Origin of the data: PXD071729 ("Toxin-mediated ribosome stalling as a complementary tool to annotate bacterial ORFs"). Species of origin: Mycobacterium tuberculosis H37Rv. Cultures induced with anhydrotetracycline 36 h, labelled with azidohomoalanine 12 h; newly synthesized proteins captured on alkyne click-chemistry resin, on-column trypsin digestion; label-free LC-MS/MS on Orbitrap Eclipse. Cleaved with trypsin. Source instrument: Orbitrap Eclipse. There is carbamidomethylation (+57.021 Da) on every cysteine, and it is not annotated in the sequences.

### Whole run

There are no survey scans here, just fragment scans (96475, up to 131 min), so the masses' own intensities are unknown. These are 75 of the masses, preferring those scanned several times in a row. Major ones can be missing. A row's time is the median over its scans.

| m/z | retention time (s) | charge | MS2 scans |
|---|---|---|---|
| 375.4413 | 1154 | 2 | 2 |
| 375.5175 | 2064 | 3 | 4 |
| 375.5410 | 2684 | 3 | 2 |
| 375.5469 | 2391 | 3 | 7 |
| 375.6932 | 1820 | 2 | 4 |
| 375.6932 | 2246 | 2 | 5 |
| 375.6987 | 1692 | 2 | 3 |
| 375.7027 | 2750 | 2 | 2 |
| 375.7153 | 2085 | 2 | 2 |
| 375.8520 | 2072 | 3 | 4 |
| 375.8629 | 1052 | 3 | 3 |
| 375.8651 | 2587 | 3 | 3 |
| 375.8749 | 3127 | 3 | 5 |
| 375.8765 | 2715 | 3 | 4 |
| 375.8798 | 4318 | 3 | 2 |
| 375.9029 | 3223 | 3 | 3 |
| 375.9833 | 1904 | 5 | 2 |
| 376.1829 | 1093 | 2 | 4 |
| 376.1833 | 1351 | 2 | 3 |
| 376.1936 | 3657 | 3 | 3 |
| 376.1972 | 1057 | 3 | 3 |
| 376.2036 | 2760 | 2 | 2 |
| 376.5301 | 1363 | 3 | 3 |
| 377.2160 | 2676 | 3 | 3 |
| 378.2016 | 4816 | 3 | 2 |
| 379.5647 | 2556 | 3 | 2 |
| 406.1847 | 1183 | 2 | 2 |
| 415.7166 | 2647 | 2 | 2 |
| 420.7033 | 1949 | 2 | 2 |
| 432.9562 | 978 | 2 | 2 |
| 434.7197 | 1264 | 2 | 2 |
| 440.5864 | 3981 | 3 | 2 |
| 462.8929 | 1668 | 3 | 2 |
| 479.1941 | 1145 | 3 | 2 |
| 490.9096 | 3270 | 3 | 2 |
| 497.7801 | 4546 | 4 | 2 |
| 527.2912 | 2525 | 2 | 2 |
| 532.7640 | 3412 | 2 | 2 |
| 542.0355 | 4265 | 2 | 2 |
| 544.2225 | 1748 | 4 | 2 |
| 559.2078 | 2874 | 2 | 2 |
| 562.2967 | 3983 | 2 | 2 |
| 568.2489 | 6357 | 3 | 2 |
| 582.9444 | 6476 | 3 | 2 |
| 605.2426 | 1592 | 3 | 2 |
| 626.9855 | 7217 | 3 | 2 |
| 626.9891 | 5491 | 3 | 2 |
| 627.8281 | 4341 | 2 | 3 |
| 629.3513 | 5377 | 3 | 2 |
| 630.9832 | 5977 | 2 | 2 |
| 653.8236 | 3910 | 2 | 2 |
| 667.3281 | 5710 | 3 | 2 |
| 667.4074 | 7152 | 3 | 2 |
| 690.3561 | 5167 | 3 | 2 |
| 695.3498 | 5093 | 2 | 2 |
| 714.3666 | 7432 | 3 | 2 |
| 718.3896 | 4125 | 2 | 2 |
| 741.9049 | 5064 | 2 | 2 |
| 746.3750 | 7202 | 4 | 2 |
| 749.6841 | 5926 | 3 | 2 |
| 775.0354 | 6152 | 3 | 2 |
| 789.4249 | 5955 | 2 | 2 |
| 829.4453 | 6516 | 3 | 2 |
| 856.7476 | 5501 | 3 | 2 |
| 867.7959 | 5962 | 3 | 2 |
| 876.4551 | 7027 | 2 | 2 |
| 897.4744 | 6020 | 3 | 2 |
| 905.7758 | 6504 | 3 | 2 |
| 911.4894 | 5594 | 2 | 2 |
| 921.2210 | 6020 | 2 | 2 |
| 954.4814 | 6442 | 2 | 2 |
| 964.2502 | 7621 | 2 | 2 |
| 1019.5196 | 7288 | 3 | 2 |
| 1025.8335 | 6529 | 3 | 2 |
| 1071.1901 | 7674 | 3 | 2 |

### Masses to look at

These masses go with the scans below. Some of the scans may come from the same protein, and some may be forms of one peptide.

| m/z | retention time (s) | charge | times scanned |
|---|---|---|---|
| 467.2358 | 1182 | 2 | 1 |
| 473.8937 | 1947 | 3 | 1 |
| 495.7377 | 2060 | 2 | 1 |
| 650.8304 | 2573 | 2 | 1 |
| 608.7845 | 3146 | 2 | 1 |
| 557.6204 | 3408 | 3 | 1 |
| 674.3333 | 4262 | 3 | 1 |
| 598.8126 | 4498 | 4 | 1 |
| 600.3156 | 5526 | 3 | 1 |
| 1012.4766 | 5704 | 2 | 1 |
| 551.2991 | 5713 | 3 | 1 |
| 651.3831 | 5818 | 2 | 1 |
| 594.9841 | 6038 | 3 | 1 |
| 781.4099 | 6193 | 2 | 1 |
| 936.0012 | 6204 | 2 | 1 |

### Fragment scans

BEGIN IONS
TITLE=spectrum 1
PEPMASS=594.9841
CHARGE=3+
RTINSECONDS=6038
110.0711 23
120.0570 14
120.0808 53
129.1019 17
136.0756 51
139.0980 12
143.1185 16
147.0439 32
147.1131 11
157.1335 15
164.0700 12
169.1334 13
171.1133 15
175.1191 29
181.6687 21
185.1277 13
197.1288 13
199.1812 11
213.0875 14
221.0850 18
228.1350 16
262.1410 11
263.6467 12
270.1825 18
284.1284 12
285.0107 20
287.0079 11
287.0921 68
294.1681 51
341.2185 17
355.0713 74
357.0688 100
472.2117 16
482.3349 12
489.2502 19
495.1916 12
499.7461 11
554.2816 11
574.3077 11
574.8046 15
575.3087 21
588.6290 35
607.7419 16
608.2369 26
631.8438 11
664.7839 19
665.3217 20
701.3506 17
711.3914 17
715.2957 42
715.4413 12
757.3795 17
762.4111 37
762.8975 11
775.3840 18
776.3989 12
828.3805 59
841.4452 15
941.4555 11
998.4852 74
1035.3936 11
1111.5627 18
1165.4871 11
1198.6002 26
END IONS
Fragment assignments: y1 at 175.1191, y3 at 472.2117, y5 at 715.2957, y6 at 828.3805, y7 at 941.4555, y8 at 998.4852, y8^2 at 499.7461, y9 at 1111.5627, y10 at 1198.6002, y11^2 at 665.3217, y13^2 at 757.3795, b2 at 171.1133, b3 at 270.1825, b4 at 341.2185, y2-18 at 294.1681, a2 at 143.1185, int GVA at 228.1350, immonium H at 110.0711
Suggested sequence: LGVALMSLGIINECHR (0.99)
Source protein: Probable acyl-CoA dehydrogenase FadE21 (fadE21, I6XFA9)

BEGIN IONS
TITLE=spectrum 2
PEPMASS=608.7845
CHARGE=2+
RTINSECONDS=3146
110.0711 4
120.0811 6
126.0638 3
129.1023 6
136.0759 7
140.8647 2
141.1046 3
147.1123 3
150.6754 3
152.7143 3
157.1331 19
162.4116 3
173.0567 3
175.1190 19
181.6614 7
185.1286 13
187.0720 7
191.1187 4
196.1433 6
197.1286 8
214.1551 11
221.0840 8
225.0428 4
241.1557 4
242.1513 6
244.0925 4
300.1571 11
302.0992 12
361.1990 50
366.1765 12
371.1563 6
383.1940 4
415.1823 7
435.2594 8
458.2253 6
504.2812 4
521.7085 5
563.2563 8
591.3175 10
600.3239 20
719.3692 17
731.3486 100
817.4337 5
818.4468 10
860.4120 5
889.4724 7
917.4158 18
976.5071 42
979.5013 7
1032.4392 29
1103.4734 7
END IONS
Fragment assignments: y1 at 175.1190, y2 at 361.1990, y4 at 563.2563, y6 at 731.3486, y6^2 at 366.1765, y8 at 917.4158, y9 at 1032.4392, y10 at 1103.4734, b2 at 185.1286, b3 at 300.1571, a2 at 157.1331, int DG at 173.0567, int AD at 187.0720, int ADG at 244.0925, int DGE at 302.0992, int PASD at 371.1563
Suggested sequence: LADGEPASDWR (0.99)
Source protein: Probable acyl-CoA dehydrogenase FadE21 (fadE21, I6XFA9)
Further peaks fit a co-eluting peptide: QISAVQSSLER (2+), giving b2 at 242.1513, y4 at 504.2812, y6 at 719.3692, y8 at 889.4724, y9 at 976.5071

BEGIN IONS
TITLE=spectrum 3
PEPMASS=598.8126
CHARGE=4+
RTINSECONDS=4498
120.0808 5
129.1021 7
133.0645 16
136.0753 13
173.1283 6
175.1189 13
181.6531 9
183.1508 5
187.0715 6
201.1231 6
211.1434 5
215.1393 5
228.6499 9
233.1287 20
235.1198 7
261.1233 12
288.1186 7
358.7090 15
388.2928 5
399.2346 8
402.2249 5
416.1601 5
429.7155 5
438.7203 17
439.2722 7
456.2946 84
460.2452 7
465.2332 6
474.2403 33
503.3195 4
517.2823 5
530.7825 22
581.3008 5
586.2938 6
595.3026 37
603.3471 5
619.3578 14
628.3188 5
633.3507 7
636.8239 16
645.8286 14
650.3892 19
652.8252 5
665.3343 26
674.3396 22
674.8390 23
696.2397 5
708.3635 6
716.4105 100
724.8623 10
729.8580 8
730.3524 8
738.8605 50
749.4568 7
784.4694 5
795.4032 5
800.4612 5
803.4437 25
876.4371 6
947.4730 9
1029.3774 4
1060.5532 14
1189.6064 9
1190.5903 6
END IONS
Fragment assignments: y1 at 175.1189, y4 at 456.2946, y4^2 at 228.6499, y5 at 619.3578, y6 at 716.4105, y6^2 at 358.7090, y7 at 803.4437, y7^2 at 402.2249, y18^3 at 665.3343, b3 at 399.2346, b5 at 633.3507, b7 at 876.4371, b7^2 at 438.7203, b8 at 947.4730, b8^2 at 474.2403, b9 at 1060.5532, b9^2 at 530.7825, b10 at 1189.6064, b10^2 at 595.3026, b11^2 at 645.8286, b12^2 at 674.3396, b13^2 at 738.8605, b14^2 at 795.4032, y4-17 at 439.2722, b7-18^2 at 429.7155, b8-18^2 at 465.2332, b10-18^2 at 586.2938, b11-18^2 at 636.8239, b13-18^2 at 729.8580, b13-17^2 at 730.3524, a2 at 215.1393, int LS-28 at 173.1283, int PI-28 at 183.1508, int DA at 187.0715, int LS at 201.1231, int PI at 211.1434, int PY-28 at 233.1287, int PH at 235.1198, int PY at 261.1233, int ETG at 288.1186, immonium Y at 136.0753, b12^2 iso1 at 674.8390
Suggested sequence: EIRPHQDALETGELSPYPIAR (0.99)
Source protein: Probable acyl-CoA dehydrogenase FadE21 (fadE21, I6XFA9)
Further peaks fit a co-eluting peptide: DDPHACYSTVFDKLK (3+), giving y3 at 388.2928, y4 at 503.3195, y5 at 650.3892, b6 at 696.2397, y6 at 749.4568

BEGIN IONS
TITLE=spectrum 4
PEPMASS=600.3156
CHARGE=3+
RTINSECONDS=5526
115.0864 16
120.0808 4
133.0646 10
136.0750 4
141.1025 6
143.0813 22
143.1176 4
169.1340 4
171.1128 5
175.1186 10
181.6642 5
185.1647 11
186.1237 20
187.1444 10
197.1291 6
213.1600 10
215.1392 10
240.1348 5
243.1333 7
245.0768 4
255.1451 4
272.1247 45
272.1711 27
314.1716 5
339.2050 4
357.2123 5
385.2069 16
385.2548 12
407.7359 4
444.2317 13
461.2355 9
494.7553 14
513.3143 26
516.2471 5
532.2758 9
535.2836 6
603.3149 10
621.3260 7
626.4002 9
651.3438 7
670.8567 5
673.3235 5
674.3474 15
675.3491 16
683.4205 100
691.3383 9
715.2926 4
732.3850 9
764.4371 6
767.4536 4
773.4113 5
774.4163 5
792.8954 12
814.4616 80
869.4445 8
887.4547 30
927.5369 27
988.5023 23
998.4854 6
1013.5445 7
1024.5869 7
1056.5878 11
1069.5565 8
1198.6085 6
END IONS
Against scan 1, the neutral mass is about 15.99 Da heavier. Shared peaks include that scan's b2, y1, y5, y8 and y10. Moved by the same mass, divided by the ion's charge: scan 1's y11^2 to 673.3235.
Fragment assignments: y1 at 175.1186, y5 at 715.2926, y8 at 998.4854, y10 at 1198.6085, y11^2 at 673.3235, b2 at 171.1128, a2 at 143.1176
Suggested sequence: LGVALM(ox)SLGIINECHR (0.90)
Source protein: Probable acyl-CoA dehydrogenase FadE21 (fadE21, I6XFA9)
Further peaks fit a co-eluting peptide: AAELMGIQIPR (2+), giving b2 at 143.0813, b3 at 272.1247, y2 at 272.1711, b4 at 385.2069, y3 at 385.2548, y4 at 513.3143, b5 at 516.2471, y5 at 626.4002, y6 at 683.4205, y7 at 814.4616, y9 at 1056.5878

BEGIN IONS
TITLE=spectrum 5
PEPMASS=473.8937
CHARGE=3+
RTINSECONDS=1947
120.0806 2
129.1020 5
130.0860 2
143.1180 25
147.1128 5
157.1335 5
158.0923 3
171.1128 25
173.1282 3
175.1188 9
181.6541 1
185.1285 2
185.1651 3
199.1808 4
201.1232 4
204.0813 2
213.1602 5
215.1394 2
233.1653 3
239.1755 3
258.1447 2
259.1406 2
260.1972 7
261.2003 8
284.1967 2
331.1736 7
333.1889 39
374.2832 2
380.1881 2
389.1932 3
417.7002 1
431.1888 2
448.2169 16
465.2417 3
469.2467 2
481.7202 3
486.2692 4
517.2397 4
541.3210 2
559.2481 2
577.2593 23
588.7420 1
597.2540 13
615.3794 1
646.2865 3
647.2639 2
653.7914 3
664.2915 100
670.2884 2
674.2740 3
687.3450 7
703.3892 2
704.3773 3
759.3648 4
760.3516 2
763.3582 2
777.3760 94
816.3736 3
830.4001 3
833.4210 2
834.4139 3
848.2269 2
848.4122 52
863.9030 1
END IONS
Fragment assignments: y1 at 175.1188, y3 at 333.1889, y4 at 448.2169, y6^2 at 331.1736, y9^2 at 481.7202, y10^2 at 517.2397, y11^2 at 597.2540, y12^2 at 653.7914, y1-17 at 158.0923, y4-17 at 431.1888, y11-17^2 at 588.7420, a2 at 199.1808
Suggested sequence: LLCAEGDGRDSAR (0.99)
Source protein: Probable acyl-CoA dehydrogenase FadE21 (fadE21, I6XFA9)
Further peaks fit a co-eluting peptide: VALSEDGTR (2+), giving b2 at 171.1128, b3 at 284.1967, y5 at 577.2593, y6 at 664.2915, y7 at 777.3760, y8 at 848.4122

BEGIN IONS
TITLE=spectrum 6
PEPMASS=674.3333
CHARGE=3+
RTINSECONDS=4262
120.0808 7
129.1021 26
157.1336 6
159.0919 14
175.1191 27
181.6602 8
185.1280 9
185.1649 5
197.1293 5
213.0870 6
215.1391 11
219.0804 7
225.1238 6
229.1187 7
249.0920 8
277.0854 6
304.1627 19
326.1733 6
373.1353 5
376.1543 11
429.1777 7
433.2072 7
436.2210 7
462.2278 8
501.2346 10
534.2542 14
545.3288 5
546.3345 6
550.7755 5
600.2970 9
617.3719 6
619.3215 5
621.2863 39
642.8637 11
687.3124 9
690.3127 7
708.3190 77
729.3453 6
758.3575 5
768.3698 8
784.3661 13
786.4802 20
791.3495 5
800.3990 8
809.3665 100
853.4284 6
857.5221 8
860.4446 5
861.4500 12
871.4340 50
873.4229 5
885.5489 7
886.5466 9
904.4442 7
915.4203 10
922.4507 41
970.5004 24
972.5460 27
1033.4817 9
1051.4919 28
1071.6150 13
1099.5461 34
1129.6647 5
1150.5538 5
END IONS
Fragment assignments: y1 at 175.1191, y2 at 304.1627, y3 at 433.2072, y4 at 534.2542, y5 at 621.2863, y6 at 708.3190, y7 at 809.3665, y8 at 922.4507, y9 at 1051.4919, y10 at 1150.5538, b2 at 185.1280, b7 at 800.3990, b8 at 871.4340, b8^2 at 436.2210, b9 at 970.5004, b10 at 1099.5461, y6-18 at 690.3127, y7-18 at 791.3495, y8-18 at 904.4442, y9-18 at 1033.4817, b8-18 at 853.4284, b17-17^2 at 915.4203, a2 at 157.1336, int LT-18 at 197.1293, int LT at 215.1391, int VE at 229.1187, int GDEA at 373.1353, immonium W at 159.0919
Suggested sequence: IAWKGDEAVELTSSTEER (0.99)
Source protein: Nucleotide-binding protein Rv0566c (Rv0566c, P9WFK9)

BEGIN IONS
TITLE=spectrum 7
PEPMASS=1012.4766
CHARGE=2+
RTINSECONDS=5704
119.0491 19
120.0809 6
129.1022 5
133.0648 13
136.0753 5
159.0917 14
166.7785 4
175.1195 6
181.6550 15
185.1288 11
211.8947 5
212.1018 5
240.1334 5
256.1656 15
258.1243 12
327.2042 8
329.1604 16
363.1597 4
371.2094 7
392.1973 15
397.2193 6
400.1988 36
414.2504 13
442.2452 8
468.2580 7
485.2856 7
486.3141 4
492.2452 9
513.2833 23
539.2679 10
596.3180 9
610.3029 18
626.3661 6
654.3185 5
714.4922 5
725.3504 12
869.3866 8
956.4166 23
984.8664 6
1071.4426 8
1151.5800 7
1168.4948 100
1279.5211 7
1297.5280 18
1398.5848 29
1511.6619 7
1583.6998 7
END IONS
Fragment assignments: y4 at 392.1973, y5 at 539.2679, y6 at 610.3029, y9 at 869.3866, y10 at 956.4166, y11 at 1071.4426, y12 at 1168.4948, y13 at 1297.5280, y14 at 1398.5848, y15 at 1511.6619, b2 at 185.1288, b3 at 256.1656, b4 at 442.2452, b5 at 513.2833, b6 at 626.3661, y1-18 at 129.1022, y13-18 at 1279.5211, a4 at 414.2504, a5 at 485.2856, int AW at 258.1243, int AAW at 329.1604, int WAI at 371.2094, int AAWA at 400.1988, immonium F at 120.0809, immonium W at 159.0917
Suggested sequence: IAAWAITEPDSGSDAFGGMK (0.99)
Source protein: Probable acyl-CoA dehydrogenase FadE21 (fadE21, I6XFA9)

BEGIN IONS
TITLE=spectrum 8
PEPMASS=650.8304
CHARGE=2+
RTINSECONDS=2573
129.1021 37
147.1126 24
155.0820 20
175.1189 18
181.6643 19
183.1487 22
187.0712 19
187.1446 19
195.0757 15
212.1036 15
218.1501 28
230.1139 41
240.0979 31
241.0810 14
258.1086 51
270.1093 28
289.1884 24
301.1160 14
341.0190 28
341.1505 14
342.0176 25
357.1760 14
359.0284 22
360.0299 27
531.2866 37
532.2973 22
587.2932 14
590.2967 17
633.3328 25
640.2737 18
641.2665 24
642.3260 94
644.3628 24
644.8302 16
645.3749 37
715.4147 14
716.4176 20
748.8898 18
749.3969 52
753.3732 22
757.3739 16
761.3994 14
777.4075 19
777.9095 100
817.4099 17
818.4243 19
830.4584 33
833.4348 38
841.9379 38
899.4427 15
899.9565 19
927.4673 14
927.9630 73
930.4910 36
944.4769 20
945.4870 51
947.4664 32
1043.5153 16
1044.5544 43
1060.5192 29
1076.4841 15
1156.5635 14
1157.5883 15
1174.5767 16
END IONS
Fragment assignments: y1 at 147.1126, y2 at 218.1501, y3 at 289.1884, y5 at 531.2866, y6 at 644.3628, y7 at 715.4147, y9 at 944.4769, b2 at 258.1086, b3 at 357.1760, y1-18 at 129.1021, b2-18 at 240.0979, b2-17 at 241.0810, a2 at 230.1139, int DNA at 301.1160
Suggested sequence: QEVDNALNQAAK (0.99)
Source protein: Nucleotide-binding protein Rv0566c (Rv0566c, P9WFK9)

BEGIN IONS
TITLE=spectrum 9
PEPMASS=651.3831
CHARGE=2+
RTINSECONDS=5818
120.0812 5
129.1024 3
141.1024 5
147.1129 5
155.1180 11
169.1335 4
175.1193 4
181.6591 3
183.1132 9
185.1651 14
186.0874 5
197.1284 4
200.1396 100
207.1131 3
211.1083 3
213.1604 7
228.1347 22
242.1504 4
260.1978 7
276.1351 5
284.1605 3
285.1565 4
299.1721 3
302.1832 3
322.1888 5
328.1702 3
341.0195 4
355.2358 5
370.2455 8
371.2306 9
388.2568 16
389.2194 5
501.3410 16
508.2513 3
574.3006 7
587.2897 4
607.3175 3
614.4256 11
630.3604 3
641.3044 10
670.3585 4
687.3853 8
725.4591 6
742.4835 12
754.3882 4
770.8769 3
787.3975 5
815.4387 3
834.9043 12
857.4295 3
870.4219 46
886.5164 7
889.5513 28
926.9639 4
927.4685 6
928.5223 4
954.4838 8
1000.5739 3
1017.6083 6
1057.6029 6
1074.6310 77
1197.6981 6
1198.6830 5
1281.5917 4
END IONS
Fragment assignments: y1 at 147.1129, y2 at 260.1978, y3 at 388.2568, y4 at 501.3410, y5 at 614.4256, y6 at 742.4835, y7 at 889.5513, y8 at 1017.6083, y9 at 1074.6310, b2 at 228.1347, b3 at 285.1565, y1-18 at 129.1024, y3-18 at 370.2455, y3-17 at 371.2306, y6-17 at 725.4591, y9-17 at 1057.6029, b2-17 at 211.1083, a2 at 200.1396, int GQ at 186.0874, int QL at 242.1504, int QF at 276.1351, int IGQ at 299.1721, int QLI at 355.2358, int FQL at 389.2194, immonium F at 120.0812
Suggested sequence: NIGQFQLIQLK (0.99)
Source protein: Probable acyl-CoA dehydrogenase FadE21 (fadE21, I6XFA9)

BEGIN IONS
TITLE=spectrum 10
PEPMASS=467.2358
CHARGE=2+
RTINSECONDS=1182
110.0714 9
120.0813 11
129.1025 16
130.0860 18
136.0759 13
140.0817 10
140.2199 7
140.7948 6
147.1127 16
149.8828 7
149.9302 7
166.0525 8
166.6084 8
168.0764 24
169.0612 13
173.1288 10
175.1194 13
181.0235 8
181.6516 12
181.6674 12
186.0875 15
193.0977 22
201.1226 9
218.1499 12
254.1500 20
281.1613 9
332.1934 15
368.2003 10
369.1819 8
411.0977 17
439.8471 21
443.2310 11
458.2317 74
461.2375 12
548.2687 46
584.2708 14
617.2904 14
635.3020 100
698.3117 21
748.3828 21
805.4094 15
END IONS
Fragment assignments: y1 at 147.1127, y2 at 218.1499, y3 at 332.1934, y4 at 461.2375, y5 at 548.2687, y6 at 635.3020, y7 at 748.3828, y8 at 805.4094, b2 at 186.0875, y1-18 at 129.1025, y1-17 at 130.0860, y2-17 at 201.1226, y4-18 at 443.2310, y6-18 at 617.2904, b2-18 at 168.0764, b2-17 at 169.0612, b3-18 at 281.1613, b4-17 at 369.1819, b6-18 at 584.2708, b7-18 at 698.3117, parent-18^2 at 458.2317
Suggested sequence: QGISSENAK (0.99)
Source protein: Nucleotide-binding protein Rv0566c (Rv0566c, P9WFK9)

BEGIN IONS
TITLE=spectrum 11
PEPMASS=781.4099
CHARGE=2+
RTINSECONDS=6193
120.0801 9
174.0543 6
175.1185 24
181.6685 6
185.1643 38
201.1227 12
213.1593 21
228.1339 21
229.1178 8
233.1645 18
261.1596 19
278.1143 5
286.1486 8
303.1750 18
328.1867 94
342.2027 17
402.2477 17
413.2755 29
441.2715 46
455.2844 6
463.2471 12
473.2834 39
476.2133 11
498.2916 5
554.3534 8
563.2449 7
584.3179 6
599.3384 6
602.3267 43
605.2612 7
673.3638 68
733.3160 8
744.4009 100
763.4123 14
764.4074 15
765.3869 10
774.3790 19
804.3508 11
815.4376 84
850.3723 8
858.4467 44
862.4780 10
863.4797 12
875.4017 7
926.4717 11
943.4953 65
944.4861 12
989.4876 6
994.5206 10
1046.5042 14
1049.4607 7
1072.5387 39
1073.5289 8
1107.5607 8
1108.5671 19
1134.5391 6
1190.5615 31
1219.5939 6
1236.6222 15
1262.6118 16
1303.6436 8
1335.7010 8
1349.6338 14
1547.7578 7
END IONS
Fragment assignments: y1 at 175.1185, y6 at 763.4123, y7 at 862.4780, y9 at 1107.5607, b2 at 228.1339, y2-18 at 286.1486, immonium F at 120.0801
Suggested sequence: INVQNMVFQAIER (0.90)
Source protein: Probable acyl-CoA dehydrogenase FadE21 (fadE21, I6XFA9)

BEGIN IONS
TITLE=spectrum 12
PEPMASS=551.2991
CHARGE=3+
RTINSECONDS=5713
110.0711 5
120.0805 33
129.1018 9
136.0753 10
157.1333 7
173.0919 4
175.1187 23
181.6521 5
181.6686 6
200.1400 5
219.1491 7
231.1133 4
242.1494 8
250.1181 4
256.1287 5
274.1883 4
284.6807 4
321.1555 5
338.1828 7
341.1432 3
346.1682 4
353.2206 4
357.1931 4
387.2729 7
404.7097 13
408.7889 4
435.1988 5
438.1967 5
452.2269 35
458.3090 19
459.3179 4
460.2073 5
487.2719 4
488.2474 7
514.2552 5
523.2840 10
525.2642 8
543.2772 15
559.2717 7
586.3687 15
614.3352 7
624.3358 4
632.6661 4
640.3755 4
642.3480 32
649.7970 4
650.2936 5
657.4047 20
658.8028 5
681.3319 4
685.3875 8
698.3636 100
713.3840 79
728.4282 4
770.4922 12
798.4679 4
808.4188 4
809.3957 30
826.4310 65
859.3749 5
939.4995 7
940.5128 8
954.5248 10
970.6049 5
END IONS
Fragment assignments: y1 at 175.1187, y2 at 338.1828, y3 at 452.2269, y5 at 698.3636, y6 at 826.4310, y7 at 939.4995, b2 at 200.1400, b5 at 543.2772, b6 at 642.3480, b7 at 713.3840, b7^2 at 357.1931, b9 at 954.5248, y2-17 at 321.1555, y3-17 at 435.1988, y5-17 at 681.3319, y6-17 at 809.3957, b5-18 at 525.2642, b6-18 at 624.3358, a7 at 685.3875, int LQ at 242.1494, immonium F at 120.0805, immonium Y at 136.0753
Suggested sequence: KADLDVALQFVNYR (0.99)
Source protein: Nucleotide-binding protein Rv0566c (Rv0566c, P9WFK9)

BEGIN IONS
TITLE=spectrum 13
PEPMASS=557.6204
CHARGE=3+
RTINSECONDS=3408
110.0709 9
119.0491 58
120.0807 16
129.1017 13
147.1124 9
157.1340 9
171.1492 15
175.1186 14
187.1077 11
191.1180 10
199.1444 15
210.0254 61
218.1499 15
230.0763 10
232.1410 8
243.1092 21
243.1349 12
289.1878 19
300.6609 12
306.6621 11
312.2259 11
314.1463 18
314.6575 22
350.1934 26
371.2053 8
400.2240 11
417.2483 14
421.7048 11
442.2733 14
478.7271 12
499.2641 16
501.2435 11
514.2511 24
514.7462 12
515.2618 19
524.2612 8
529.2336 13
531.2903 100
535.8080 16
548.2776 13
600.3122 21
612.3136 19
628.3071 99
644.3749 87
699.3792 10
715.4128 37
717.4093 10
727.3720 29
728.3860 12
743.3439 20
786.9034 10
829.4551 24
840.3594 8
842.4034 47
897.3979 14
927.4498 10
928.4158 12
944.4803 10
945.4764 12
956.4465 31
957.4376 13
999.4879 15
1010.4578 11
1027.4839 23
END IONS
Compared with scan 8, this peptide measures about 370.19 Da heavier. The peaks in common include scan 8's y1, y2, y3, y5, y6, y7 and y9. Moved by the same mass: scan 8's b2 to 628.3071 (b5 here), b3 to 727.3720 (b6 here).
Fragment assignments: y1 at 147.1124, y2 at 218.1499, y3 at 289.1878, y4 at 417.2483, y5 at 531.2903, y6 at 644.3749, y7 at 715.4128, y8 at 829.4551, y9 at 944.4803, b3 at 371.2053, b4 at 499.2641, b5 at 628.3071, b5^2 at 314.6575, b6 at 727.3720, b7 at 842.4034, b7^2 at 421.7048, b8 at 956.4465, b8^2 at 478.7271, b9 at 1027.4839, b9^2 at 514.2511, y1-18 at 129.1017, y4-17 at 400.2240, y9-17 at 927.4498, b9-17 at 1010.4578, a2 at 187.1077, a5 at 600.3122, a6 at 699.3792, a9 at 999.4879, int DN at 230.0763, int NQ at 243.1092, int NQA at 314.1463
Suggested sequence: VDRQEVDNALNQAAK (0.99)
Source protein: Nucleotide-binding protein Rv0566c (Rv0566c, P9WFK9)

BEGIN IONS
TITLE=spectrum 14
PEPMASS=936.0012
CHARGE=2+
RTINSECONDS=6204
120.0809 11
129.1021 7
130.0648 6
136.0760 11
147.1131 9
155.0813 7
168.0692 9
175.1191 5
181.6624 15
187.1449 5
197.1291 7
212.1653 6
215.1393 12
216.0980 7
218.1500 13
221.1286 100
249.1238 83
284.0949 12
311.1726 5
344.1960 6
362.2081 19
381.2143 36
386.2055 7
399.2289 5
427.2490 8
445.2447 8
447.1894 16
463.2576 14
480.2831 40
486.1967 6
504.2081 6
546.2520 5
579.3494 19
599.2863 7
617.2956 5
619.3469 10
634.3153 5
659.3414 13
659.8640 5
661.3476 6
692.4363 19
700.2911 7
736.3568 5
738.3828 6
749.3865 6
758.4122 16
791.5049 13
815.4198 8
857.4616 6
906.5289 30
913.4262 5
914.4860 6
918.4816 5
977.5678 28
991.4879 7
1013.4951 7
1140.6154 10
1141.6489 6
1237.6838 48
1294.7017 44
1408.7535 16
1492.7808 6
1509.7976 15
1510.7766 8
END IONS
Fragment assignments: y1 at 147.1131, y2 at 218.1500, y3 at 381.2143, y4 at 480.2831, y5 at 579.3494, y6 at 692.4363, y7 at 791.5049, y8 at 906.5289, y9 at 977.5678, y11 at 1237.6838, y11^2 at 619.3469, y12 at 1294.7017, y13 at 1408.7535, y14 at 1509.7976, b2 at 249.1238, b3 at 362.2081, b4 at 463.2576, b6 at 634.3153, y1-18 at 129.1021, y14-17 at 1492.7808, b3-18 at 344.1960, b4-18 at 445.2447, b6-17 at 617.2956, a2 at 221.1286, int GP at 155.0813, int IT-28 at 187.1449, int IT-18 at 197.1291, int IT at 215.1393, int TN at 216.0980, int ITNG at 386.2055, int PYAD at 447.1894, int PYADVL at 659.3414, immonium F at 120.0809, immonium Y at 136.0760
Suggested sequence: TFITNGPYADVLVVYAK (0.99)
Source protein: Probable acyl-CoA dehydrogenase FadE21 (fadE21, I6XFA9)

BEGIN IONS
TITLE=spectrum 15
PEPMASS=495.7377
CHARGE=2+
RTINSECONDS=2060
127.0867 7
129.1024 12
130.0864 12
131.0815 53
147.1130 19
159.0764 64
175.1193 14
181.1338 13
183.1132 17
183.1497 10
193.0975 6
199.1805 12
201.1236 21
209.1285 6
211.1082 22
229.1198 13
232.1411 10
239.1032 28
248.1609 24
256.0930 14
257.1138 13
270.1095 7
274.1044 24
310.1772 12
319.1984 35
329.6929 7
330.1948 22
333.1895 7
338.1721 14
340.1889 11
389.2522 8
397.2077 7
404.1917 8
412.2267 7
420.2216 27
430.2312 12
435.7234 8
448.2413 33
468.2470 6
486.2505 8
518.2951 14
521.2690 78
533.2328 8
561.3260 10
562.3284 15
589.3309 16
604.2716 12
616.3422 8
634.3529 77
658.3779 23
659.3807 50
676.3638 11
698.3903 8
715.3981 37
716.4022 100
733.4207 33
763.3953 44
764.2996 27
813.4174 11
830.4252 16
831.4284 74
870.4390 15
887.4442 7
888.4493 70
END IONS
Fragment assignments: y1 at 175.1193, y2 at 232.1411, y4 at 404.1917, y5 at 533.2328, y6 at 604.2716, y7 at 764.2996, a2 at 199.1805
Suggested sequence: LLCAEGDGR (0.90)
Source protein: Probable acyl-CoA dehydrogenase FadE21 (fadE21, I6XFA9)
Further peaks fit a co-eluting peptide: TGDGPLEATK (2+), giving y1 at 147.1130, b2 at 159.0764, y2 at 248.1609, b3 at 274.1044, y3 at 319.1984, y4 at 448.2413, y5 at 561.3260, y6 at 658.3779, y7 at 715.3981, y8 at 830.4252, y9 at 887.4442

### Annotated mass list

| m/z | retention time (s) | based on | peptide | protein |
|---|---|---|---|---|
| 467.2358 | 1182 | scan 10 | QGISSENAK | Rv0566c |
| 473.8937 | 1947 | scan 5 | LLCAEGDGRDSAR | fadE21 |
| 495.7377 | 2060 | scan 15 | LLCAEGDGR | fadE21 |
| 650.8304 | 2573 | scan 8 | QEVDNALNQAAK | Rv0566c |
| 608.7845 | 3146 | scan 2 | LADGEPASDWR | fadE21 |
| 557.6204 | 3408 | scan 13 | VDRQEVDNALNQAAK | Rv0566c |
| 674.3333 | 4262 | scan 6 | IAWKGDEAVELTSSTEER | Rv0566c |
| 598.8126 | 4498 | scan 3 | EIRPHQDALETGELSPYPIAR | fadE21 |
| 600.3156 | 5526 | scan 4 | LGVALM(ox)SLGIINECHR | fadE21 |
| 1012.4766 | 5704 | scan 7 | IAAWAITEPDSGSDAFGGMK | fadE21 |
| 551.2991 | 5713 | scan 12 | KADLDVALQFVNYR | Rv0566c |
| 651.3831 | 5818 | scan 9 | NIGQFQLIQLK | fadE21 |
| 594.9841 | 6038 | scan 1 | LGVALMSLGIINECHR | fadE21 |
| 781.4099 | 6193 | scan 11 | INVQNMVFQAIER | fadE21 |
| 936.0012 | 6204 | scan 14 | TFITNGPYADVLVVYAK | fadE21 |

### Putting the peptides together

- Scans 1, 2, 3, 4, 5, 7, 9, 11, 14 and 15: 9 peptides of Probable acyl-CoA dehydrogenase FadE21 (fadE21, I6XFA9). These scans cover residues 22-42, 138-157, 174-201, 248-260, 268-283, 298-308 and 317-329 of its 410 residues.
- Scans 6, 8, 10, 12 and 13: 5 peptides of Nucleotide-binding protein Rv0566c (Rv0566c, P9WFK9). These scans cover residues 12-26, 41-58, 100-108 and 150-163 of its 163 residues.